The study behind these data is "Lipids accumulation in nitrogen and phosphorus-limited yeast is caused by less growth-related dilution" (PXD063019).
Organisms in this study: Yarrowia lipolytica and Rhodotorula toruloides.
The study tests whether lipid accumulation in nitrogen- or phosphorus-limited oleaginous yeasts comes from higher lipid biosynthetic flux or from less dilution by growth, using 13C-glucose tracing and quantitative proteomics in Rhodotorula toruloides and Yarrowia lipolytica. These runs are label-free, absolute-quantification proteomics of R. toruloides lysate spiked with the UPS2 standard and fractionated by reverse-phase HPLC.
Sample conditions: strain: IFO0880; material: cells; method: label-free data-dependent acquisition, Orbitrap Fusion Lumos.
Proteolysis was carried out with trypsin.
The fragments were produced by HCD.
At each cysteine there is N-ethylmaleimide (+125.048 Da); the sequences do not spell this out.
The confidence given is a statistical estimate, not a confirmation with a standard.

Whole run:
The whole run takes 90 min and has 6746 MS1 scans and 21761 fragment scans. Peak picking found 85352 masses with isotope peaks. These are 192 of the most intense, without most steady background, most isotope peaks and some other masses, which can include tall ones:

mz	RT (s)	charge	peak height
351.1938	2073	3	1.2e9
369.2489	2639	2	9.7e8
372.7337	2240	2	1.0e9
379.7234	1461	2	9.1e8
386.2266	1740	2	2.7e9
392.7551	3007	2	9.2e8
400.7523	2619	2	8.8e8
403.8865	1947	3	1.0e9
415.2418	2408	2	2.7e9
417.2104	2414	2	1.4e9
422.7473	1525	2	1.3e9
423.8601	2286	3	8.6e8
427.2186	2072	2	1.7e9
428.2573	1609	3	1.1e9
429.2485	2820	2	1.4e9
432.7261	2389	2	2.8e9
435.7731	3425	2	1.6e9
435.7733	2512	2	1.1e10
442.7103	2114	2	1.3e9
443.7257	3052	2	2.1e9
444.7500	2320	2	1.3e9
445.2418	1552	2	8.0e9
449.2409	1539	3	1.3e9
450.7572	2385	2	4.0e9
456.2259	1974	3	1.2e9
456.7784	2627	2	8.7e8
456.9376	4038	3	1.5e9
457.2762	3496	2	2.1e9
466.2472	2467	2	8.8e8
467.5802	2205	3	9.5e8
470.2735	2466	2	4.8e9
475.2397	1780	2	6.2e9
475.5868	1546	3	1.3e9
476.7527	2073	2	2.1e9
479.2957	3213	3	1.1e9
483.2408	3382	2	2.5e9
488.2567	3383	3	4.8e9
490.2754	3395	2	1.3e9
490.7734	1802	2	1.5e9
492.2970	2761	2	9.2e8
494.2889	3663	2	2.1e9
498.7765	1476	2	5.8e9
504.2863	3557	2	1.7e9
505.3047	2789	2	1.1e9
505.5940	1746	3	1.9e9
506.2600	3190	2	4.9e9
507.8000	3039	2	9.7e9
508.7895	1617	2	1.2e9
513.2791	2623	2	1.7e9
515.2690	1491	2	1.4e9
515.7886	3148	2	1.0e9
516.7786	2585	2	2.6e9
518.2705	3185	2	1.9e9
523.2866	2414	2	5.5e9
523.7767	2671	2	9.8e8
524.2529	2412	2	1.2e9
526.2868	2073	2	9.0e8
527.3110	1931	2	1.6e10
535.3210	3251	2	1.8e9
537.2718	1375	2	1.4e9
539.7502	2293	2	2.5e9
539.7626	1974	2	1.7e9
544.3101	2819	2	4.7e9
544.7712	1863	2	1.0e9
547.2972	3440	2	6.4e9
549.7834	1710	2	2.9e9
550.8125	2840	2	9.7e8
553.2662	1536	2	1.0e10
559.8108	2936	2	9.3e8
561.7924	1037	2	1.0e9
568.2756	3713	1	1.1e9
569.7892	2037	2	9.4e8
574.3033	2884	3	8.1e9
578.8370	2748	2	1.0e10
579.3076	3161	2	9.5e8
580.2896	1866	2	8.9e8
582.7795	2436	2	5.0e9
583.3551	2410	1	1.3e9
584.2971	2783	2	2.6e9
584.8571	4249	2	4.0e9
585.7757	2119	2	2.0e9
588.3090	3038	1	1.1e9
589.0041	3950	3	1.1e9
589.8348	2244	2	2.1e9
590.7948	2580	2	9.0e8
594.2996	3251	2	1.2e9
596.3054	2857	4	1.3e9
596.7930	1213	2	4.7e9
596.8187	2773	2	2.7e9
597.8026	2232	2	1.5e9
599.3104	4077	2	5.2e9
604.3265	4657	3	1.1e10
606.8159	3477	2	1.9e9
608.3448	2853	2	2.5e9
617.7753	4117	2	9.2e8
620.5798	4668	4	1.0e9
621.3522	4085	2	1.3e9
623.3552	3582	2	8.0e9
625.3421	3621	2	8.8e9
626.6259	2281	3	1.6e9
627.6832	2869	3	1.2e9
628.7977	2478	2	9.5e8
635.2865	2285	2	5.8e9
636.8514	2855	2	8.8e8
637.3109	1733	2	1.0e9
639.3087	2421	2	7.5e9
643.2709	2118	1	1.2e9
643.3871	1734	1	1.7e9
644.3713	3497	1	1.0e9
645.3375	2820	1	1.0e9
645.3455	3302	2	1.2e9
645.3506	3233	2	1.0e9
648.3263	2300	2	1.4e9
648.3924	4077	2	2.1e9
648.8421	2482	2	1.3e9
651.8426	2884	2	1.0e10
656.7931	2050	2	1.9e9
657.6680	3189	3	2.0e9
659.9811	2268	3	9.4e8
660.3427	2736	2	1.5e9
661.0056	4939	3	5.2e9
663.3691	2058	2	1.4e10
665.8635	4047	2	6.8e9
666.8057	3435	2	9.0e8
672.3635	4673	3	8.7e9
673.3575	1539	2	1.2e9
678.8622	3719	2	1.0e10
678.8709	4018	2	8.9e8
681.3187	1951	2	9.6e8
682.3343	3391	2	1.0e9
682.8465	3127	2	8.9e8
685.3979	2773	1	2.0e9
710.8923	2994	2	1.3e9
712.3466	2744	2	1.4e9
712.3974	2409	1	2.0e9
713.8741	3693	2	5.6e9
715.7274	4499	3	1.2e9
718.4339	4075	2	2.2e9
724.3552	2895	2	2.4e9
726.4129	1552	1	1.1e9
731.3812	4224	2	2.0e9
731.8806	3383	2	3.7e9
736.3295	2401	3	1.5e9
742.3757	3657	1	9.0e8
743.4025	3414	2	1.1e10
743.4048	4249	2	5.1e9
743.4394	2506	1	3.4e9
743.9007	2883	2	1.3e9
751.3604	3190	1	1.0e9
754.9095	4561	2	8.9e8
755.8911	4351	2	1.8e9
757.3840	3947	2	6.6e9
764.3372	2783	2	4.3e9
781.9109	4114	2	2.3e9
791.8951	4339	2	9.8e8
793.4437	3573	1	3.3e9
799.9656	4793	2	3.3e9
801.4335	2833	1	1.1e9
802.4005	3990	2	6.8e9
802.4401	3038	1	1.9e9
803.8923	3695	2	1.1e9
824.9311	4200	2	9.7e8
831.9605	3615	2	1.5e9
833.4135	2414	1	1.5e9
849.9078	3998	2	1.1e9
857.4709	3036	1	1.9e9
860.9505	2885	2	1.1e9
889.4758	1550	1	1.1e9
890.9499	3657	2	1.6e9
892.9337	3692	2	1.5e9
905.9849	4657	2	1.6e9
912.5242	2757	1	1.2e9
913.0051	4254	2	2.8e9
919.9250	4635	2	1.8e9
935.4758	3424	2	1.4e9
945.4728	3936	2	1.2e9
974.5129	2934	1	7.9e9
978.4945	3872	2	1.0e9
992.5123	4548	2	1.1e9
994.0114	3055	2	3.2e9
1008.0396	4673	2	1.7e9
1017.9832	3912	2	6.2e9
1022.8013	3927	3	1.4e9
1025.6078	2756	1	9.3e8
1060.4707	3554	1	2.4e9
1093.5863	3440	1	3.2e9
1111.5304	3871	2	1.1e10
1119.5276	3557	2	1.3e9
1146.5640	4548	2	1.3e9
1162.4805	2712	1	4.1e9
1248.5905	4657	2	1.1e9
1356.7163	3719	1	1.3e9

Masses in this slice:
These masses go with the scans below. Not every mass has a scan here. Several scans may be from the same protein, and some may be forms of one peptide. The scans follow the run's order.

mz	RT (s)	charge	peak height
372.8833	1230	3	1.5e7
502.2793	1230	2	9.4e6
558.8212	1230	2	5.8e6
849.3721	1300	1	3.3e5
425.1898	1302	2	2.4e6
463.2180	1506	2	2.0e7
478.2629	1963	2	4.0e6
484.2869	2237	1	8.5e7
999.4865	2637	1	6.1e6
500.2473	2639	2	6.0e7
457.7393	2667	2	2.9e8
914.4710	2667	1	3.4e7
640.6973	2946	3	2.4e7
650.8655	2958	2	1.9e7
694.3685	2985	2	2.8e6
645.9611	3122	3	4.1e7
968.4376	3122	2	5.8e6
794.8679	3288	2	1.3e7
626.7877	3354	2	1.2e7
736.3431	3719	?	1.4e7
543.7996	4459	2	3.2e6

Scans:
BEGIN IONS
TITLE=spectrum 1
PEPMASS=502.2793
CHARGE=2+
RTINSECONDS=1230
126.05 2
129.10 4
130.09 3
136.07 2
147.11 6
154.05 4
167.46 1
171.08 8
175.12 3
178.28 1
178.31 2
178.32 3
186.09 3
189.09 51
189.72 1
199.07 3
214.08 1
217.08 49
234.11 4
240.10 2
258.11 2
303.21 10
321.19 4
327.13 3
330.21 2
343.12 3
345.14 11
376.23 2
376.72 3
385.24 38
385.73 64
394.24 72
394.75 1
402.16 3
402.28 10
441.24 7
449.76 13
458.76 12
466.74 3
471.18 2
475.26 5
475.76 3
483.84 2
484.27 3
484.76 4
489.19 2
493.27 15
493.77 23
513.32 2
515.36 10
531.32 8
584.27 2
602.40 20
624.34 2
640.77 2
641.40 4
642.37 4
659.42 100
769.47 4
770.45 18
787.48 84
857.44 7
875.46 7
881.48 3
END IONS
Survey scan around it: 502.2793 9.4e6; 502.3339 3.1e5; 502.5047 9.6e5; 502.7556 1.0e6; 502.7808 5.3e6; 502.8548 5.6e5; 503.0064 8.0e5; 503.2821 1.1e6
Fragment annotation: 659.42 [y6], 787.48 [y7], 394.24 [y7²⁺], 385.73 [y7-NH3²⁺], 189.09 [a2], 217.08 [b2], 385.24 [y7-H2O²⁺], 493.77 [precursor-NH3²⁺], 602.40 [y5], 770.45 [y7-NH3], 493.27 [precursor-H2O²⁺], 449.76 [y8-H2O²⁺], 458.76 [y8²⁺], 345.14 [b3], 303.21 [y2], 402.28 [y3], 515.36 [y4], 857.44 [b8], 147.11 [y1], 769.47 [y7-H2O], 641.40 [y6-H2O], 129.10 [y1-H2O], 186.09 [int. QG], 199.07 [b2-H2O], 327.13 [b3-H2O], 130.09 [y1-NH3], 402.16 [b4], 258.11 [int. EQ], 471.18 [b5-H2O], 489.19 [b5], 240.10 [int. EQ-H2O], 330.21 [y6²⁺], 584.27 [b6-H2O]
Top hit: SEQGSLVRK
How sure: very high, 99%
Source protein: histidine--tRNA ligase (AAT19DRAFT_8575, A0A2T0AHM0)

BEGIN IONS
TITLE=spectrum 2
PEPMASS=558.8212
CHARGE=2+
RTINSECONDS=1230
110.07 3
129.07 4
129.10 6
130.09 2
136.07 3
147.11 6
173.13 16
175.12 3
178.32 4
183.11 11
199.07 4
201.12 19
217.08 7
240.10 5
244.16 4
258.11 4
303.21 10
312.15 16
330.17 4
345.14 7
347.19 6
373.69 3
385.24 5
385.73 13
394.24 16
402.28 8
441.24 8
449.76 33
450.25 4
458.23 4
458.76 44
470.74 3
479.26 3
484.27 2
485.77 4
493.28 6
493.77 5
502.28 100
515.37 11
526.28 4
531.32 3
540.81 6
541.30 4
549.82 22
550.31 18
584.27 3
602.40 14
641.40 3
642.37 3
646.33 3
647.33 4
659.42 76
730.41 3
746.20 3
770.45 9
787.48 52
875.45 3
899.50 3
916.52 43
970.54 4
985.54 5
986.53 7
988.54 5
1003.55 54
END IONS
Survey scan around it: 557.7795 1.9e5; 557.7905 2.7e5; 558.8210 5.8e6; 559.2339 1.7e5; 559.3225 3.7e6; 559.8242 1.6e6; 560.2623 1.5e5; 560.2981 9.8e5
Relative to scan 1, the neutral mass is about 113.08 Da heavier. The two peak together, so the shorter may have broken off the longer in the ion source. Shared peaks include scan 1's y2, y3, y4, y5, y6, y7, y7²⁺ and y8²⁺. Moved by the same mass: scan 1's b2 to 330.17 (b3 here), b3 to 458.23 (b4 here).
Fragment annotation: 502.28 [y9²⁺], 659.42 [y6], 1003.55 [y9], 787.48 [y7], 458.76 [y8²⁺], 916.52 [y8], 449.76 [y8-H2O²⁺], 549.82 [precursor-H2O²⁺], 201.12 [b2], 550.31 [precursor-NH3²⁺], 394.24 [y7²⁺], 312.15 [b3-H2O], 173.13 [a2], 602.40 [y5], 385.73 [y7-NH3²⁺], 183.11 [b2-H2O], 515.37 [y4], 303.21 [y2], 770.45 [y7-NH3], 402.28 [y3], 217.08 [int. SE], 986.53 [y9-NH3], 345.14 [int. SEQ], 147.11 [y1], 129.10 [y1-H2O], 493.28 [y9-H2O²⁺], 385.24 [y7-H2O²⁺], 493.77 [y9-NH3²⁺], 985.54 [y9-H2O], 330.17 [b3], 485.77 [b9²⁺], 199.07 [int. SE-H2O], 458.23 [b4], 450.25 [y8-NH3²⁺], 584.27 [b6-H2O], 899.50 [y8-NH3], 130.09 [y1-NH3]
Top hit: ISEQGSLVRK
How sure: very high, 99%
Source protein: histidine--tRNA ligase (AAT19DRAFT_8575, A0A2T0AHM0)

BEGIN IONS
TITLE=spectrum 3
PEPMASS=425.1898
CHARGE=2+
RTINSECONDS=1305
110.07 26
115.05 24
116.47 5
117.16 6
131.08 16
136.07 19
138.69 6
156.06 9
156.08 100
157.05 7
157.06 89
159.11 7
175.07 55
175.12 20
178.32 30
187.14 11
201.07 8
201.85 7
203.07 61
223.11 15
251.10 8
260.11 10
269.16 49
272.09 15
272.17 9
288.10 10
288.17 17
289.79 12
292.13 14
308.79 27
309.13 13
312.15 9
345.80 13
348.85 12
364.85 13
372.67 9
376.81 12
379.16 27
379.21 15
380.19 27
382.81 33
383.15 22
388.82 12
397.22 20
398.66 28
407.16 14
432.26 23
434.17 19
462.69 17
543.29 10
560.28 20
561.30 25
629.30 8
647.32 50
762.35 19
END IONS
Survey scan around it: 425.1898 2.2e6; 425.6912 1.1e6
Fragment annotation: 156.08 [y1], 203.07 [b2], 175.07 [a2], 647.32 [y5], 269.16 [y2], 380.19 [y3-NH3], 379.16 [int. SYQ], 110.07 [imm(H)], 397.22 [y3], 560.28 [y4], 762.35 [y6], 136.07 [imm(Y)], 379.21 [y3-H2O], 272.09 [b3-H2O], 223.11 [int. SY-CO], 292.13 [int. YQ], 372.67 [y6-H2O²⁺], 251.10 [int. SY], 629.30 [y5-H2O]
Top hit: SDSYQLH
How sure: very high, 99%
Source protein: 26S proteasome regulatory subunit 8 homolog (FGENESH: predicted gene_3.392, A0A0K3CC06)

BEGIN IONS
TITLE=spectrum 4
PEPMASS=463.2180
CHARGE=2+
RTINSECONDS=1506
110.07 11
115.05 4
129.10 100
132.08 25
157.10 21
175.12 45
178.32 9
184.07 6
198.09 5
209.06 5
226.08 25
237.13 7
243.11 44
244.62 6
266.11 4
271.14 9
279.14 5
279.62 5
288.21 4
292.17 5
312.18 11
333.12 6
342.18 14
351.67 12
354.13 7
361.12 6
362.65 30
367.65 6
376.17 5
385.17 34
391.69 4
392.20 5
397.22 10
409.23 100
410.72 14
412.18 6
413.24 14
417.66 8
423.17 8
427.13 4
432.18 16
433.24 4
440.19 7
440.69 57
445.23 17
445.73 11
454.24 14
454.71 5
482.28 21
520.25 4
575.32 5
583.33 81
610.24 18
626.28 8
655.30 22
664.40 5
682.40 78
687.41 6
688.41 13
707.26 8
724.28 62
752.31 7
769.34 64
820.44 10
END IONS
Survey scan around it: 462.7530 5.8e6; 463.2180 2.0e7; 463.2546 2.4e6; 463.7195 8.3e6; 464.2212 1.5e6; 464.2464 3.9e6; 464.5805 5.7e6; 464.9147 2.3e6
Fragment annotation: no assignments
Top hit: not identified

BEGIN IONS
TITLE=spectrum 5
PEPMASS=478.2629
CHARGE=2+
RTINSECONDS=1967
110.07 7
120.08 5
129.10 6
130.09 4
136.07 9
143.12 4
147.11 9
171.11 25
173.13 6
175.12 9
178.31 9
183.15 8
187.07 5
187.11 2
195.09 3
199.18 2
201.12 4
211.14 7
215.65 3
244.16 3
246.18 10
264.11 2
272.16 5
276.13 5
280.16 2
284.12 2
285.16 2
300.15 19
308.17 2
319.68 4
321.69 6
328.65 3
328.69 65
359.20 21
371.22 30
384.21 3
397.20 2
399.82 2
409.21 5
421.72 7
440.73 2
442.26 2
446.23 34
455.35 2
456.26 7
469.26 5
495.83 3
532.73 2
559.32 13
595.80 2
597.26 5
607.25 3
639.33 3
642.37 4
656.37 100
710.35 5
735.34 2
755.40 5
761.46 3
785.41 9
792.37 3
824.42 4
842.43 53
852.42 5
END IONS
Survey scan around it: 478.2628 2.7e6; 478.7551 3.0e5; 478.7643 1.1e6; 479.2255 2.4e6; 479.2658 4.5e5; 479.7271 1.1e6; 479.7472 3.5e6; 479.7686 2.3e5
Fragment annotation: 656.37 [y6], 328.69 [y6²⁺], 842.43 [y8], 446.23 [y4], 171.11 [b2], 359.20 [y3], 300.15 [b3], 559.32 [y5], 175.12 [y1], 785.41 [y7], 183.15 [int. PL-CO], 421.72 [y8²⁺], 211.14 [int. PL], 173.13 [int. LS-CO], 469.26 [precursor-H2O²⁺], 187.07 [int. GE], 272.16 [a3], 824.42 [y8-H2O], 201.12 [int. LS], 143.12 [a2], 319.68 [y6-H2O²⁺], 384.21 [y7-H2O²⁺], 397.20 [b4], 284.12 [int. GEP], 280.16 [y5²⁺]
Top hit: IGEPLSPSR
How sure: very high, 99%
Source protein: Glyoxylate reductase (AAT19DRAFT_11036, A0A2S9ZYM4)

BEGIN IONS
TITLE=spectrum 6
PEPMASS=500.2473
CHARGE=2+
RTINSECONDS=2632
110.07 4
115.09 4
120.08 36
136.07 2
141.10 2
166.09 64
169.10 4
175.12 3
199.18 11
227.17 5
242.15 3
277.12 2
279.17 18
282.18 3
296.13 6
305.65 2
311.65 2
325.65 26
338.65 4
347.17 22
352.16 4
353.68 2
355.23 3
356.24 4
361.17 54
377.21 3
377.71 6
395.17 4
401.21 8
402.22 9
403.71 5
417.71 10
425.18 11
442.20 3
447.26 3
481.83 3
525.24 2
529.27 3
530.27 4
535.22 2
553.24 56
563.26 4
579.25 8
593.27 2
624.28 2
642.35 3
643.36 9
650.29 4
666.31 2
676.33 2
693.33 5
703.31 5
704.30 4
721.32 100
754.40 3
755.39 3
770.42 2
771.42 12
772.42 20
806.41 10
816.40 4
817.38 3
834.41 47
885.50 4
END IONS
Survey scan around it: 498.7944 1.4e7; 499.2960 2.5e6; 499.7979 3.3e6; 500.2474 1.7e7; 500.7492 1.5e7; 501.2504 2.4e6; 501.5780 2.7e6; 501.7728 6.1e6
Fragment annotation: 721.32 [b7], 166.09 [y1], 553.24 [b5], 361.17 [b7²⁺], 834.41 [b8], 120.08 [imm(F)], 325.65 [b6²⁺], 279.17 [y2], 425.18 [b4], 806.41 [a8], 417.71 [b8²⁺], 296.13 [b3], 693.33 [a7], 703.31 [b7-H2O], 650.29 [b6], 352.16 [b7-H2O²⁺], 816.40 [b8-H2O], 704.30 [b7-NH3], 395.17 [int. HEQ], 169.10 [int. PA], 110.07 [imm(H)], 282.18 [int. PAI], 447.26 [y4], 817.38 [b8-NH3], 277.12 [b5²⁺], 535.22 [b5-H2O], 141.10 [int. PA-CO], 525.24 [a5]
Top hit: SAHEQPAIF
How sure: very high, 99%
Source protein: NADH-ubiquinone oxidoreductase 9.5 kDa subunit (AAT19DRAFT_16582, A0A2T0A3R6)

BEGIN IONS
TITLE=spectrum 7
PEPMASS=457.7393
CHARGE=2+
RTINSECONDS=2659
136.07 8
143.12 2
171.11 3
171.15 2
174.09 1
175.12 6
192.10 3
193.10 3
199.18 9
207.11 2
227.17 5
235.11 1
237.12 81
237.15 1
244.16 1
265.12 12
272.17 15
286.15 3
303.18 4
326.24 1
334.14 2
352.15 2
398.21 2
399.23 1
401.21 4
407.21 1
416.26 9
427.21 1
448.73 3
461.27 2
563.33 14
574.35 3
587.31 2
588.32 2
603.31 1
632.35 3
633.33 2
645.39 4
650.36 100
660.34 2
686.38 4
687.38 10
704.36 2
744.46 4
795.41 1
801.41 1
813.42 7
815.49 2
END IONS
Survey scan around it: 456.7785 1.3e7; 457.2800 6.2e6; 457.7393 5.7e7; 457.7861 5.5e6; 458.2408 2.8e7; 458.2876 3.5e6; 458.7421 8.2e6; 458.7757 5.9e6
Fragment annotation: 650.36 [y5], 237.12 [a2], 563.33 [y4], 265.12 [b2], 416.26 [y3], 136.07 [imm(Y)], 813.42 [y6], 175.12 [y1], 303.18 [y2], 448.73 [precursor-H2O²⁺], 632.35 [y5-H2O], 286.15 [y2-NH3], 334.14 [b3-H2O], 207.11 [int. SF-CO], 352.15 [b3], 633.33 [y5-NH3], 398.21 [y6-H2O²⁺], 795.41 [y6-H2O], 399.23 [y3-NH3], 407.21 [y6²⁺], 235.11 [int. SF]
Top hit: TYSFLQR
How sure: high, 95%
Source protein: NADH-ubiquinone oxidoreductase 9.5 kDa subunit (AAT19DRAFT_16582, A0A2T0A3R6)

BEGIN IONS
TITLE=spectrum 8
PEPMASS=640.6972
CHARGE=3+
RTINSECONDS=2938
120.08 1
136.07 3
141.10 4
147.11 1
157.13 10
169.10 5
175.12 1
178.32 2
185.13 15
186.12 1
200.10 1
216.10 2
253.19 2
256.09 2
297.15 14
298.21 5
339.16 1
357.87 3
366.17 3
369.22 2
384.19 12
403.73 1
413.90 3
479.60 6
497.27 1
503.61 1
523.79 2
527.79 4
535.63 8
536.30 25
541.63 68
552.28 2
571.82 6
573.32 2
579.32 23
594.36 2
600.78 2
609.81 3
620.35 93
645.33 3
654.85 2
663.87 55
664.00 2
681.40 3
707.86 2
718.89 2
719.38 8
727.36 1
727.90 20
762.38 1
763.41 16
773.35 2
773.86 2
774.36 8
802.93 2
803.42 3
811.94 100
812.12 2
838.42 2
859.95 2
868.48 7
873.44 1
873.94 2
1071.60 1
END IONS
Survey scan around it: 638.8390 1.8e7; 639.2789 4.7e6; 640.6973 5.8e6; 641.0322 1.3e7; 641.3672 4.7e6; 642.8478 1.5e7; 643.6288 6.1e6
Fragment annotation: 811.94 [y16²⁺], 620.35 [y12²⁺], 541.63 [y16³⁺], 663.87 [y13²⁺], 536.30 [y10²⁺], 579.32 [y17³⁺], 727.90 [y14²⁺], 763.41 [y15²⁺], 185.13 [b2], 297.15 [int. PAQ], 384.19 [int. PAQS], 157.13 [a2], 719.38 [y14-NH3²⁺], 868.48 [y17²⁺], 571.82 [y11²⁺], 298.21 [b3], 169.10 [int. PA], 141.10 [int. PA-CO], 527.79 [y10-NH3²⁺], 803.42 [y16-NH3²⁺], 681.40 [b7], 718.89 [y14-H2O²⁺], 802.93 [y16-H2O²⁺], 552.28 [int. PAQSPA], 369.22 [y3], 594.36 [b6], 216.10 [int. QS], 175.12 [y1], 403.73 [y7²⁺], 1071.60 [y10], 200.10 [int. AQ]
Top hit: ALLPAQSPAPPAPSPRPPR
How sure: moderate, 75%
Other candidates: ALIPAQSPAPPAPSPRPPR (very low, 25%)
Source protein: Nuclear pore complex protein Nup85 (FGENESH: predicted gene_3.109, A0A0K3CAZ0)

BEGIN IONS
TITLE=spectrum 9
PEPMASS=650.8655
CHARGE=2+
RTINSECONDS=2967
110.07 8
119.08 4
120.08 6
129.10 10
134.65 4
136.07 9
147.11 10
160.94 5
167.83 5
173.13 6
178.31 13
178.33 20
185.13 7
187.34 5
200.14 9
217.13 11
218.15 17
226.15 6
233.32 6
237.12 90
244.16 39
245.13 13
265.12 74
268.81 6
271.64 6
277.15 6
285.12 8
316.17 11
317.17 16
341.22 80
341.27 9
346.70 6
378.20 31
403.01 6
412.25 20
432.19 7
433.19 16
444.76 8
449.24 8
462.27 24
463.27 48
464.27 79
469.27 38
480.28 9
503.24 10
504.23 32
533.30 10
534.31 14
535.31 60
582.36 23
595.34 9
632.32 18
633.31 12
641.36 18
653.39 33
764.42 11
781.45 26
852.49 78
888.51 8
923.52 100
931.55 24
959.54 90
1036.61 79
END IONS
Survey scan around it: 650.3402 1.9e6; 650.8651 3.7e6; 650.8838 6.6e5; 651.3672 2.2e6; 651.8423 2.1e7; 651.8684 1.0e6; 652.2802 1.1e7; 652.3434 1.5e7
Fragment annotation: 923.52 [y10], 237.12 [a2], 1036.61 [y11], 852.49 [y9], 265.12 [b2], 244.16 [y2], 469.27 [y5], 653.39 [y7], 378.20 [b3], 781.45 [y8], 462.27 [y10²⁺], 582.36 [y6], 412.25 [y4], 764.42 [y8-NH3], 129.10 [y1-H2O], 147.11 [y1], 136.07 [imm(Y)], 449.24 [b4], 185.13 [int. LA], 226.15 [y2-H2O], 277.15 [int. YL]
Top hit: TYLAAQALGPAPK
How sure: very high, 99%
Source protein: Uncharacterized protein (FGENESH: predicted gene_1.318, A0A0K3C718)

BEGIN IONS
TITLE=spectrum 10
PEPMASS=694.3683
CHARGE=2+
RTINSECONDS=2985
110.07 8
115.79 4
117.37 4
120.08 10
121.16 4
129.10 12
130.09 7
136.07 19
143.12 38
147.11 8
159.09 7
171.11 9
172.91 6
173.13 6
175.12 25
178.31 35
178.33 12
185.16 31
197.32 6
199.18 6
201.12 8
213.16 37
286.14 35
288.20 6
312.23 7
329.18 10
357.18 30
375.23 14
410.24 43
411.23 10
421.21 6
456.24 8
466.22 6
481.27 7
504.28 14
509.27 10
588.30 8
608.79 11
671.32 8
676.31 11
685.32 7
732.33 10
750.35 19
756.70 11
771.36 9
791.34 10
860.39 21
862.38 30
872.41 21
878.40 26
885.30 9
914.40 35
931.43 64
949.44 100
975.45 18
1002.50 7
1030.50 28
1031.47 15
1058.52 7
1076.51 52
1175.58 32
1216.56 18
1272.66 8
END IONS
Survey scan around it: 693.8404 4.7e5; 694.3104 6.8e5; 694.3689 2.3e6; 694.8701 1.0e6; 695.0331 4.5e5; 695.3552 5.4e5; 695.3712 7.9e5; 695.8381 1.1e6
Fragment annotation: 1076.51 [y10], 213.16 [b2], 1175.58 [y11], 185.16 [a2], 862.38 [y8], 975.45 [y9], 129.10 [y1-H2O], 791.34 [y7], 329.18 [y3-H2O], 588.30 [y11²⁺], 147.11 [y1], 312.23 [b3], 130.09 [y1-NH3]
Top hit: VLVTLAEEEGAEK
How sure: high, 90%
Source protein: Nuclear pore complex protein Nup85 (FGENESH: predicted gene_3.109, A0A0K3CAZ0)

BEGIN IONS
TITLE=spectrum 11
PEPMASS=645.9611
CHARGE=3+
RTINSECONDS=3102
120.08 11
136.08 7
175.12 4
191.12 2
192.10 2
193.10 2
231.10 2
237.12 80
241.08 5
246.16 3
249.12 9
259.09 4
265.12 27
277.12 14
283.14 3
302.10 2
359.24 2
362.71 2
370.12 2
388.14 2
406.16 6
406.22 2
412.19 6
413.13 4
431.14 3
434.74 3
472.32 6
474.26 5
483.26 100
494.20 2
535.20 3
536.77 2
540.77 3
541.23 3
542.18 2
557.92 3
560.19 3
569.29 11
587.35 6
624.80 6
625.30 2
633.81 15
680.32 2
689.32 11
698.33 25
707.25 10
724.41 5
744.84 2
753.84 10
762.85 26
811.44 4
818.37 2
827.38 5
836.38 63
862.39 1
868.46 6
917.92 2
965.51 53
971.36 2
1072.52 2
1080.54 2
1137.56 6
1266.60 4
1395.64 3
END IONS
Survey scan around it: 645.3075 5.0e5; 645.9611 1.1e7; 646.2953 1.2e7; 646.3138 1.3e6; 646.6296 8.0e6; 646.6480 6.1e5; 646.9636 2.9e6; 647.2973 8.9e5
Fragment annotation: 483.26 [y9²⁺], 237.12 [a2], 836.38 [y15²⁺], 965.51 [y9], 265.12 [b2], 762.85 [y14²⁺], 698.33 [y13²⁺], 633.81 [y12²⁺], 277.12 [int. FE], 689.32 [y13-H2O²⁺], 569.29 [y11²⁺], 120.08 [imm(F)], 753.84 [y14-H2O²⁺], 249.12 [int. FE-CO], 136.08 [imm(Y)], 1137.56 [y11], 587.35 [y5], 406.16 [int. FEE], 472.32 [y4], 624.80 [y12-H2O²⁺], 868.46 [y8], 412.19 [b3], 724.41 [y6], 827.38 [y15-H2O²⁺], 474.26 [y9-H2O²⁺], 241.08 [int. EE-H2O], 259.09 [int. EE], 1266.60 [y12], 811.44 [y7], 175.12 [y1], 246.16 [y2], 535.20 [int. FEEE], 431.14 [int. EEGD], 557.92 [y15³⁺], 434.74 [y8²⁺], 541.23 [b4], 540.77 [y10²⁺], 1395.64 [y13], 302.10 [int. EGD], 1080.54 [y10], 494.20 [int. PGSHD], 406.22 [y7²⁺], 359.24 [y3], 362.71 [y6²⁺], 917.92 [y16²⁺], 625.30 [y12-NH3²⁺], 231.10 [int. EE-CO], 971.36 [b8]
Top hit: TYFEEEGDPGSHDLLAR
How sure: very high, 99%
Source protein: Thioredoxin-like protein (AAT19DRAFT_16593, A0A2T0A3T0)

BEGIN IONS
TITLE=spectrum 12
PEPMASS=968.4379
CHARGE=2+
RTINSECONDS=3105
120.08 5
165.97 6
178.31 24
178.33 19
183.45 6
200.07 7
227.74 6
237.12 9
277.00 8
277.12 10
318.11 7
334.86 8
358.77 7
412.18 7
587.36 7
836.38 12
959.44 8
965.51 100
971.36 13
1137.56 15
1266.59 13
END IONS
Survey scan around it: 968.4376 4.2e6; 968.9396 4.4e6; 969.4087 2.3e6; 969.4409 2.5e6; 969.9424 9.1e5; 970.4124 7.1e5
Same neutral mass as scan 11, in a different charge state and at about the same time. The peaks in common include that scan's b3, b8, y5, y9, y11, y12 and y15²⁺.
Fragment annotation: 965.51 [y9], 1137.56 [y11], 971.36 [b8], 1266.59 [y12], 836.38 [y15²⁺], 277.12 [int. FE], 237.12 [a2], 959.44 [precursor-H2O²⁺], 587.36 [y5], 412.18 [b3], 120.08 [imm(F)]
Top hit: TYFEEEGDPGSHDLLAR
How sure: high, 90%
Source protein: Thioredoxin-like protein (AAT19DRAFT_16593, A0A2T0A3T0)

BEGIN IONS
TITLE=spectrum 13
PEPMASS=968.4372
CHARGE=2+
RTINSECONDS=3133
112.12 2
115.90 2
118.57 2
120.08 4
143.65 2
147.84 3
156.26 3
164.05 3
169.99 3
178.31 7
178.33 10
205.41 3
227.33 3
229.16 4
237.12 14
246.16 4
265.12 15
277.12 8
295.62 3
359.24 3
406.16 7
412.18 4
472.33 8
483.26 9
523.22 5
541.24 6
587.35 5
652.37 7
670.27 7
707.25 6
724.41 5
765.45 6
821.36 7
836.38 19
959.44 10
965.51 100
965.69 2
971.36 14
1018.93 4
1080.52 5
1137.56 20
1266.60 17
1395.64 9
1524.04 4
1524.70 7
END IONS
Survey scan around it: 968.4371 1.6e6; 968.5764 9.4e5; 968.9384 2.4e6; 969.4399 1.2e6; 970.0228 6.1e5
The same precursor as scan 12 and at about the same time. The peaks in common include scan 12's b3, b8, y5, y9, y11, y12 and y15²⁺.
Fragment annotation: 965.51 [y9], 1137.56 [y11], 836.38 [y15²⁺], 1266.60 [y12], 265.12 [b2], 237.12 [a2], 971.36 [b8], 959.44 [precursor-H2O²⁺], 1395.64 [y13], 483.26 [y9²⁺], 277.12 [int. FE], 472.33 [y4], 406.16 [int. FEE], 1524.70 [y14], 670.27 [b5], 541.24 [b4], 724.41 [y6], 523.22 [b4-H2O], 587.35 [y5], 120.08 [imm(F)], 246.16 [y2], 412.18 [b3], 359.24 [y3]
Top hit: TYFEEEGDPGSHDLLAR
How sure: very high, 99%
Source protein: Thioredoxin-like protein (AAT19DRAFT_16593, A0A2T0A3T0)

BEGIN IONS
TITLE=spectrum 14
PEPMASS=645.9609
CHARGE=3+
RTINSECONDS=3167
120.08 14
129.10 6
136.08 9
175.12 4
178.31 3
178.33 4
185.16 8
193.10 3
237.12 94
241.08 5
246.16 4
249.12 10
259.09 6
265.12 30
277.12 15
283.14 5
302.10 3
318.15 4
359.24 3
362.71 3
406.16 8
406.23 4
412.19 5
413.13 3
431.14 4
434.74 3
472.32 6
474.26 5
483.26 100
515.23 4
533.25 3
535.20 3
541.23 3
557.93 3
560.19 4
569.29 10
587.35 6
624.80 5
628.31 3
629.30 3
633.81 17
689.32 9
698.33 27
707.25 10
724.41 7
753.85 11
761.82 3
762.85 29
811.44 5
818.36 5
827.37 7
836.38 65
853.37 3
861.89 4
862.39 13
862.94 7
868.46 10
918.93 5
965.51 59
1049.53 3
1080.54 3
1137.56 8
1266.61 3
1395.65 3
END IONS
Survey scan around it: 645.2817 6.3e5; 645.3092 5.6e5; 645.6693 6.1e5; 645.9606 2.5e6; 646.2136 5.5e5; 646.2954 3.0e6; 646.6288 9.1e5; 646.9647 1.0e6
The same neutral mass as scan 12, in a different charge state. Recurring here: scan 12's b3, y5, y9, y11, y12 and y15²⁺.
Fragment annotation: 483.26 [y9²⁺], 237.12 [a2], 836.38 [y15²⁺], 965.51 [y9], 265.12 [b2], 762.85 [y14²⁺], 698.33 [y13²⁺], 633.81 [y12²⁺], 277.12 [int. FE], 120.08 [imm(F)], 753.85 [y14-H2O²⁺], 569.29 [y11²⁺], 249.12 [int. FE-CO], 868.46 [y8], 689.32 [y13-H2O²⁺], 136.08 [imm(Y)], 406.16 [int. FEE], 1137.56 [y11], 827.37 [y15-H2O²⁺], 724.41 [y6], 472.32 [y4], 587.35 [y5], 259.09 [int. EE], 811.44 [y7], 474.26 [y9-H2O²⁺], 624.80 [y12-H2O²⁺], 241.08 [int. EE-H2O], 412.19 [b3], 175.12 [y1], 431.14 [int. EEGD], 246.16 [y2], 406.23 [y7²⁺], 362.71 [y6²⁺], 535.20 [int. FEEE], 1080.54 [y10], 557.93 [y15³⁺], 1266.61 [y12], 541.23 [b4], 434.74 [y8²⁺], 302.10 [int. EGD], 359.24 [y3], 1395.65 [y13]
Top hit: TYFEEEGDPGSHDLLAR
How sure: very high, 99%
Source protein: Thioredoxin-like protein (AAT19DRAFT_16593, A0A2T0A3T0)

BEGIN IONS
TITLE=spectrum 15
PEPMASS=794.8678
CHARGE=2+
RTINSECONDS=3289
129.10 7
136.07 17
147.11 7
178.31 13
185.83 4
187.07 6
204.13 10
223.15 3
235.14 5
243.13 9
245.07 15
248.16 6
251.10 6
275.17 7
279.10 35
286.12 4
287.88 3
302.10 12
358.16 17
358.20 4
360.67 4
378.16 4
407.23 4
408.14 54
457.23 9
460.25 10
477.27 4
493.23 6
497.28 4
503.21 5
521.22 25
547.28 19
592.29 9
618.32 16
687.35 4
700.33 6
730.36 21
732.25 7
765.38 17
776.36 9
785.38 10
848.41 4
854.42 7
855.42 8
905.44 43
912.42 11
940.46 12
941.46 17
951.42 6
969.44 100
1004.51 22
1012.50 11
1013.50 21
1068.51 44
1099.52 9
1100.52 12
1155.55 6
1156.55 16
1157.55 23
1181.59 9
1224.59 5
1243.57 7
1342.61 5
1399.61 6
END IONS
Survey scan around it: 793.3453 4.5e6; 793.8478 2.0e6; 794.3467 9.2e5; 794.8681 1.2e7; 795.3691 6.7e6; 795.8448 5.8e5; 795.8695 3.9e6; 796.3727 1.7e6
Fragment annotation: 969.44 [y11], 408.14 [b3], 1068.51 [y12], 905.44 [y11-CH4SO], 279.10 [b2], 521.22 [b4], 1004.51 [y12-CH4SO], 547.28 [y7], 136.07 [imm(Y)], 765.38 [y9], 358.16 [int. DEL], 618.32 [y8], 245.07 [int. DE], 912.42 [y10], 204.13 [y2], 460.25 [y6], 243.13 [int. EL], 457.23 [int. DELV], 1181.59 [y13], 147.11 [y1], 129.10 [y1-H2O], 275.17 [y3], 493.23 [a4], 251.10 [a2], 503.21 [b4-H2O], 848.41 [y10-CH4SO]
Top hit: YDELVGM(ox)FASGGAAGK
How sure: very high, 99%
Source protein: histidine--tRNA ligase (AAT19DRAFT_8575, A0A2T0AHM0)
Likely interfering peptide: ADDEGSASTEFDITK [z=2] - 187.07 [b2], 248.16 [y2], 302.10 [b3], 940.46 [y8], 1155.55 [y11], 1399.61 [y13]

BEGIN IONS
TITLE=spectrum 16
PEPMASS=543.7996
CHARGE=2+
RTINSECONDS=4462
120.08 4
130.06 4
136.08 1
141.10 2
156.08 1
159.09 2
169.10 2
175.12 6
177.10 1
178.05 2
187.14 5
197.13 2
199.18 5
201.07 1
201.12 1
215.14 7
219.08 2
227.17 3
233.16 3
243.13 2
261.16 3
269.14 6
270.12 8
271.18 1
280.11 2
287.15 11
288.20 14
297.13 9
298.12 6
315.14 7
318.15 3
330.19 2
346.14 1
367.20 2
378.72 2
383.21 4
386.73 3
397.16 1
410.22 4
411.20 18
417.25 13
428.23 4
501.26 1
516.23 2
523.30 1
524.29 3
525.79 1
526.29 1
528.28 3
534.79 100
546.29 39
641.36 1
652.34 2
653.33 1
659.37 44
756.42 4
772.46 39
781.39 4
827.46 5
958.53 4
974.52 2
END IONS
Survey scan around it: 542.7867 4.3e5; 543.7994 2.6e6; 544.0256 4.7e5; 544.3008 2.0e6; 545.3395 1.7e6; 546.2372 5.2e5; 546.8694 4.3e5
Fragment annotation: 534.79 [precursor-H2O²⁺], 659.37 [y5], 772.46 [y6], 546.29 [y4], 411.20 [b3-NH3], 288.20 [y2], 417.25 [y3], 287.15 [a2], 297.13 [b2-H2O], 215.14 [int. LE-CO], 315.14 [b2], 175.12 [y1], 298.12 [b2-NH3], 199.18 [int. LL-CO], 781.39 [b6-H2O], 958.53 [y7], 428.23 [b3], 410.22 [b3-H2O], 386.73 [y6²⁺], 528.28 [y4-H2O], 524.29 [b4-NH3], 227.17 [int. LL], 159.09 [imm(W)], 330.19 [y5²⁺], 243.13 [int. LE], 652.34 [b5-H2O], 653.33 [b5-NH3], 641.36 [y5-H2O], 523.30 [b4-H2O], 271.18 [y2-NH3]
Top hit: QWLLEELR
How sure: very high, 99%
Source protein: Glyoxylate reductase (AAT19DRAFT_11036, A0A2S9ZYM4)

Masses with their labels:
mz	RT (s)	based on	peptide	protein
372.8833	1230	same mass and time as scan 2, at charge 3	ISEQGSLVRK	histidine--tRNA ligase (A0A2T0AHM0)
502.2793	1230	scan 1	SEQGSLVRK	histidine--tRNA ligase (A0A2T0AHM0)
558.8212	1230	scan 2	ISEQGSLVRK	histidine--tRNA ligase (A0A2T0AHM0)
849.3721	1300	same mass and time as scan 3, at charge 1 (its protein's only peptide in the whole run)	SDSYQLH	26S proteasome regulatory subunit 8 homolog (A0A0K3CC06) (rests on one peptide)
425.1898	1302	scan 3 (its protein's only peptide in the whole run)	SDSYQLH	26S proteasome regulatory subunit 8 homolog (A0A0K3CC06) (rests on one peptide)
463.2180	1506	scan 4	unlabelled	-
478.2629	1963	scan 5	IGEPLSPSR	Glyoxylate reductase (A0A2S9ZYM4)
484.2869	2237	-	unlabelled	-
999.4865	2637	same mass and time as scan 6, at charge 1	SAHEQPAIF	NADH-ubiquinone oxidoreductase 9.5 kDa subunit (A0A2T0A3R6)
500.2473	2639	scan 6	SAHEQPAIF	NADH-ubiquinone oxidoreductase 9.5 kDa subunit (A0A2T0A3R6)
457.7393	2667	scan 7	TYSFLQR	NADH-ubiquinone oxidoreductase 9.5 kDa subunit (A0A2T0A3R6)
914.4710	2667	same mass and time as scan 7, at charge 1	TYSFLQR	NADH-ubiquinone oxidoreductase 9.5 kDa subunit (A0A2T0A3R6)
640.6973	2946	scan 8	ALLPAQSPAPPAPSPRPPR (I or L uncertain)	Nuclear pore complex protein Nup85 (A0A0K3CAZ0)
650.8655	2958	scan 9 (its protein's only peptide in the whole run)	TYLAAQALGPAPK	Uncharacterized protein (A0A0K3C718) (rests on one peptide)
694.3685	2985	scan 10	VLVTLAEEEGAEK	Nuclear pore complex protein Nup85 (A0A0K3CAZ0)
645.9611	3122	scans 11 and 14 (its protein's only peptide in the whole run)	TYFEEEGDPGSHDLLAR	Thioredoxin-like protein (A0A2T0A3T0) (rests on one peptide)
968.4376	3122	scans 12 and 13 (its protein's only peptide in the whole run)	TYFEEEGDPGSHDLLAR	Thioredoxin-like protein (A0A2T0A3T0) (rests on one peptide)
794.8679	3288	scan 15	YDELVGM(ox)FASGGAAGK	histidine--tRNA ligase (A0A2T0AHM0)
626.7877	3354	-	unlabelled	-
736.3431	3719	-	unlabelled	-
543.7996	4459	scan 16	QWLLEELR	Glyoxylate reductase (A0A2S9ZYM4)

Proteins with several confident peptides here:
- Scans 1, 2 and 15: 3 peptides of histidine--tRNA ligase (AAT19DRAFT_8575, A0A2T0AHM0). These scans cover residues 36-45 and 432-447 of its 582 residues.
- Scans 5 and 16: 2 peptides of Glyoxylate reductase (AAT19DRAFT_11036, A0A2S9ZYM4). These scans cover residues 46-53 and 195-203 of its 354 residues.
- Scans 6 and 7: 2 peptides of NADH-ubiquinone oxidoreductase 9.5 kDa subunit (AAT19DRAFT_16582, A0A2T0A3R6). These scans cover residues 87-102 of its 159 residues.
- Scans 8 and 10: 2 peptides of Nuclear pore complex protein Nup85 (FGENESH: predicted gene_3.109, A0A0K3CAZ0). These scans cover residues 2-20 and 1405-1417 of its 1419 residues.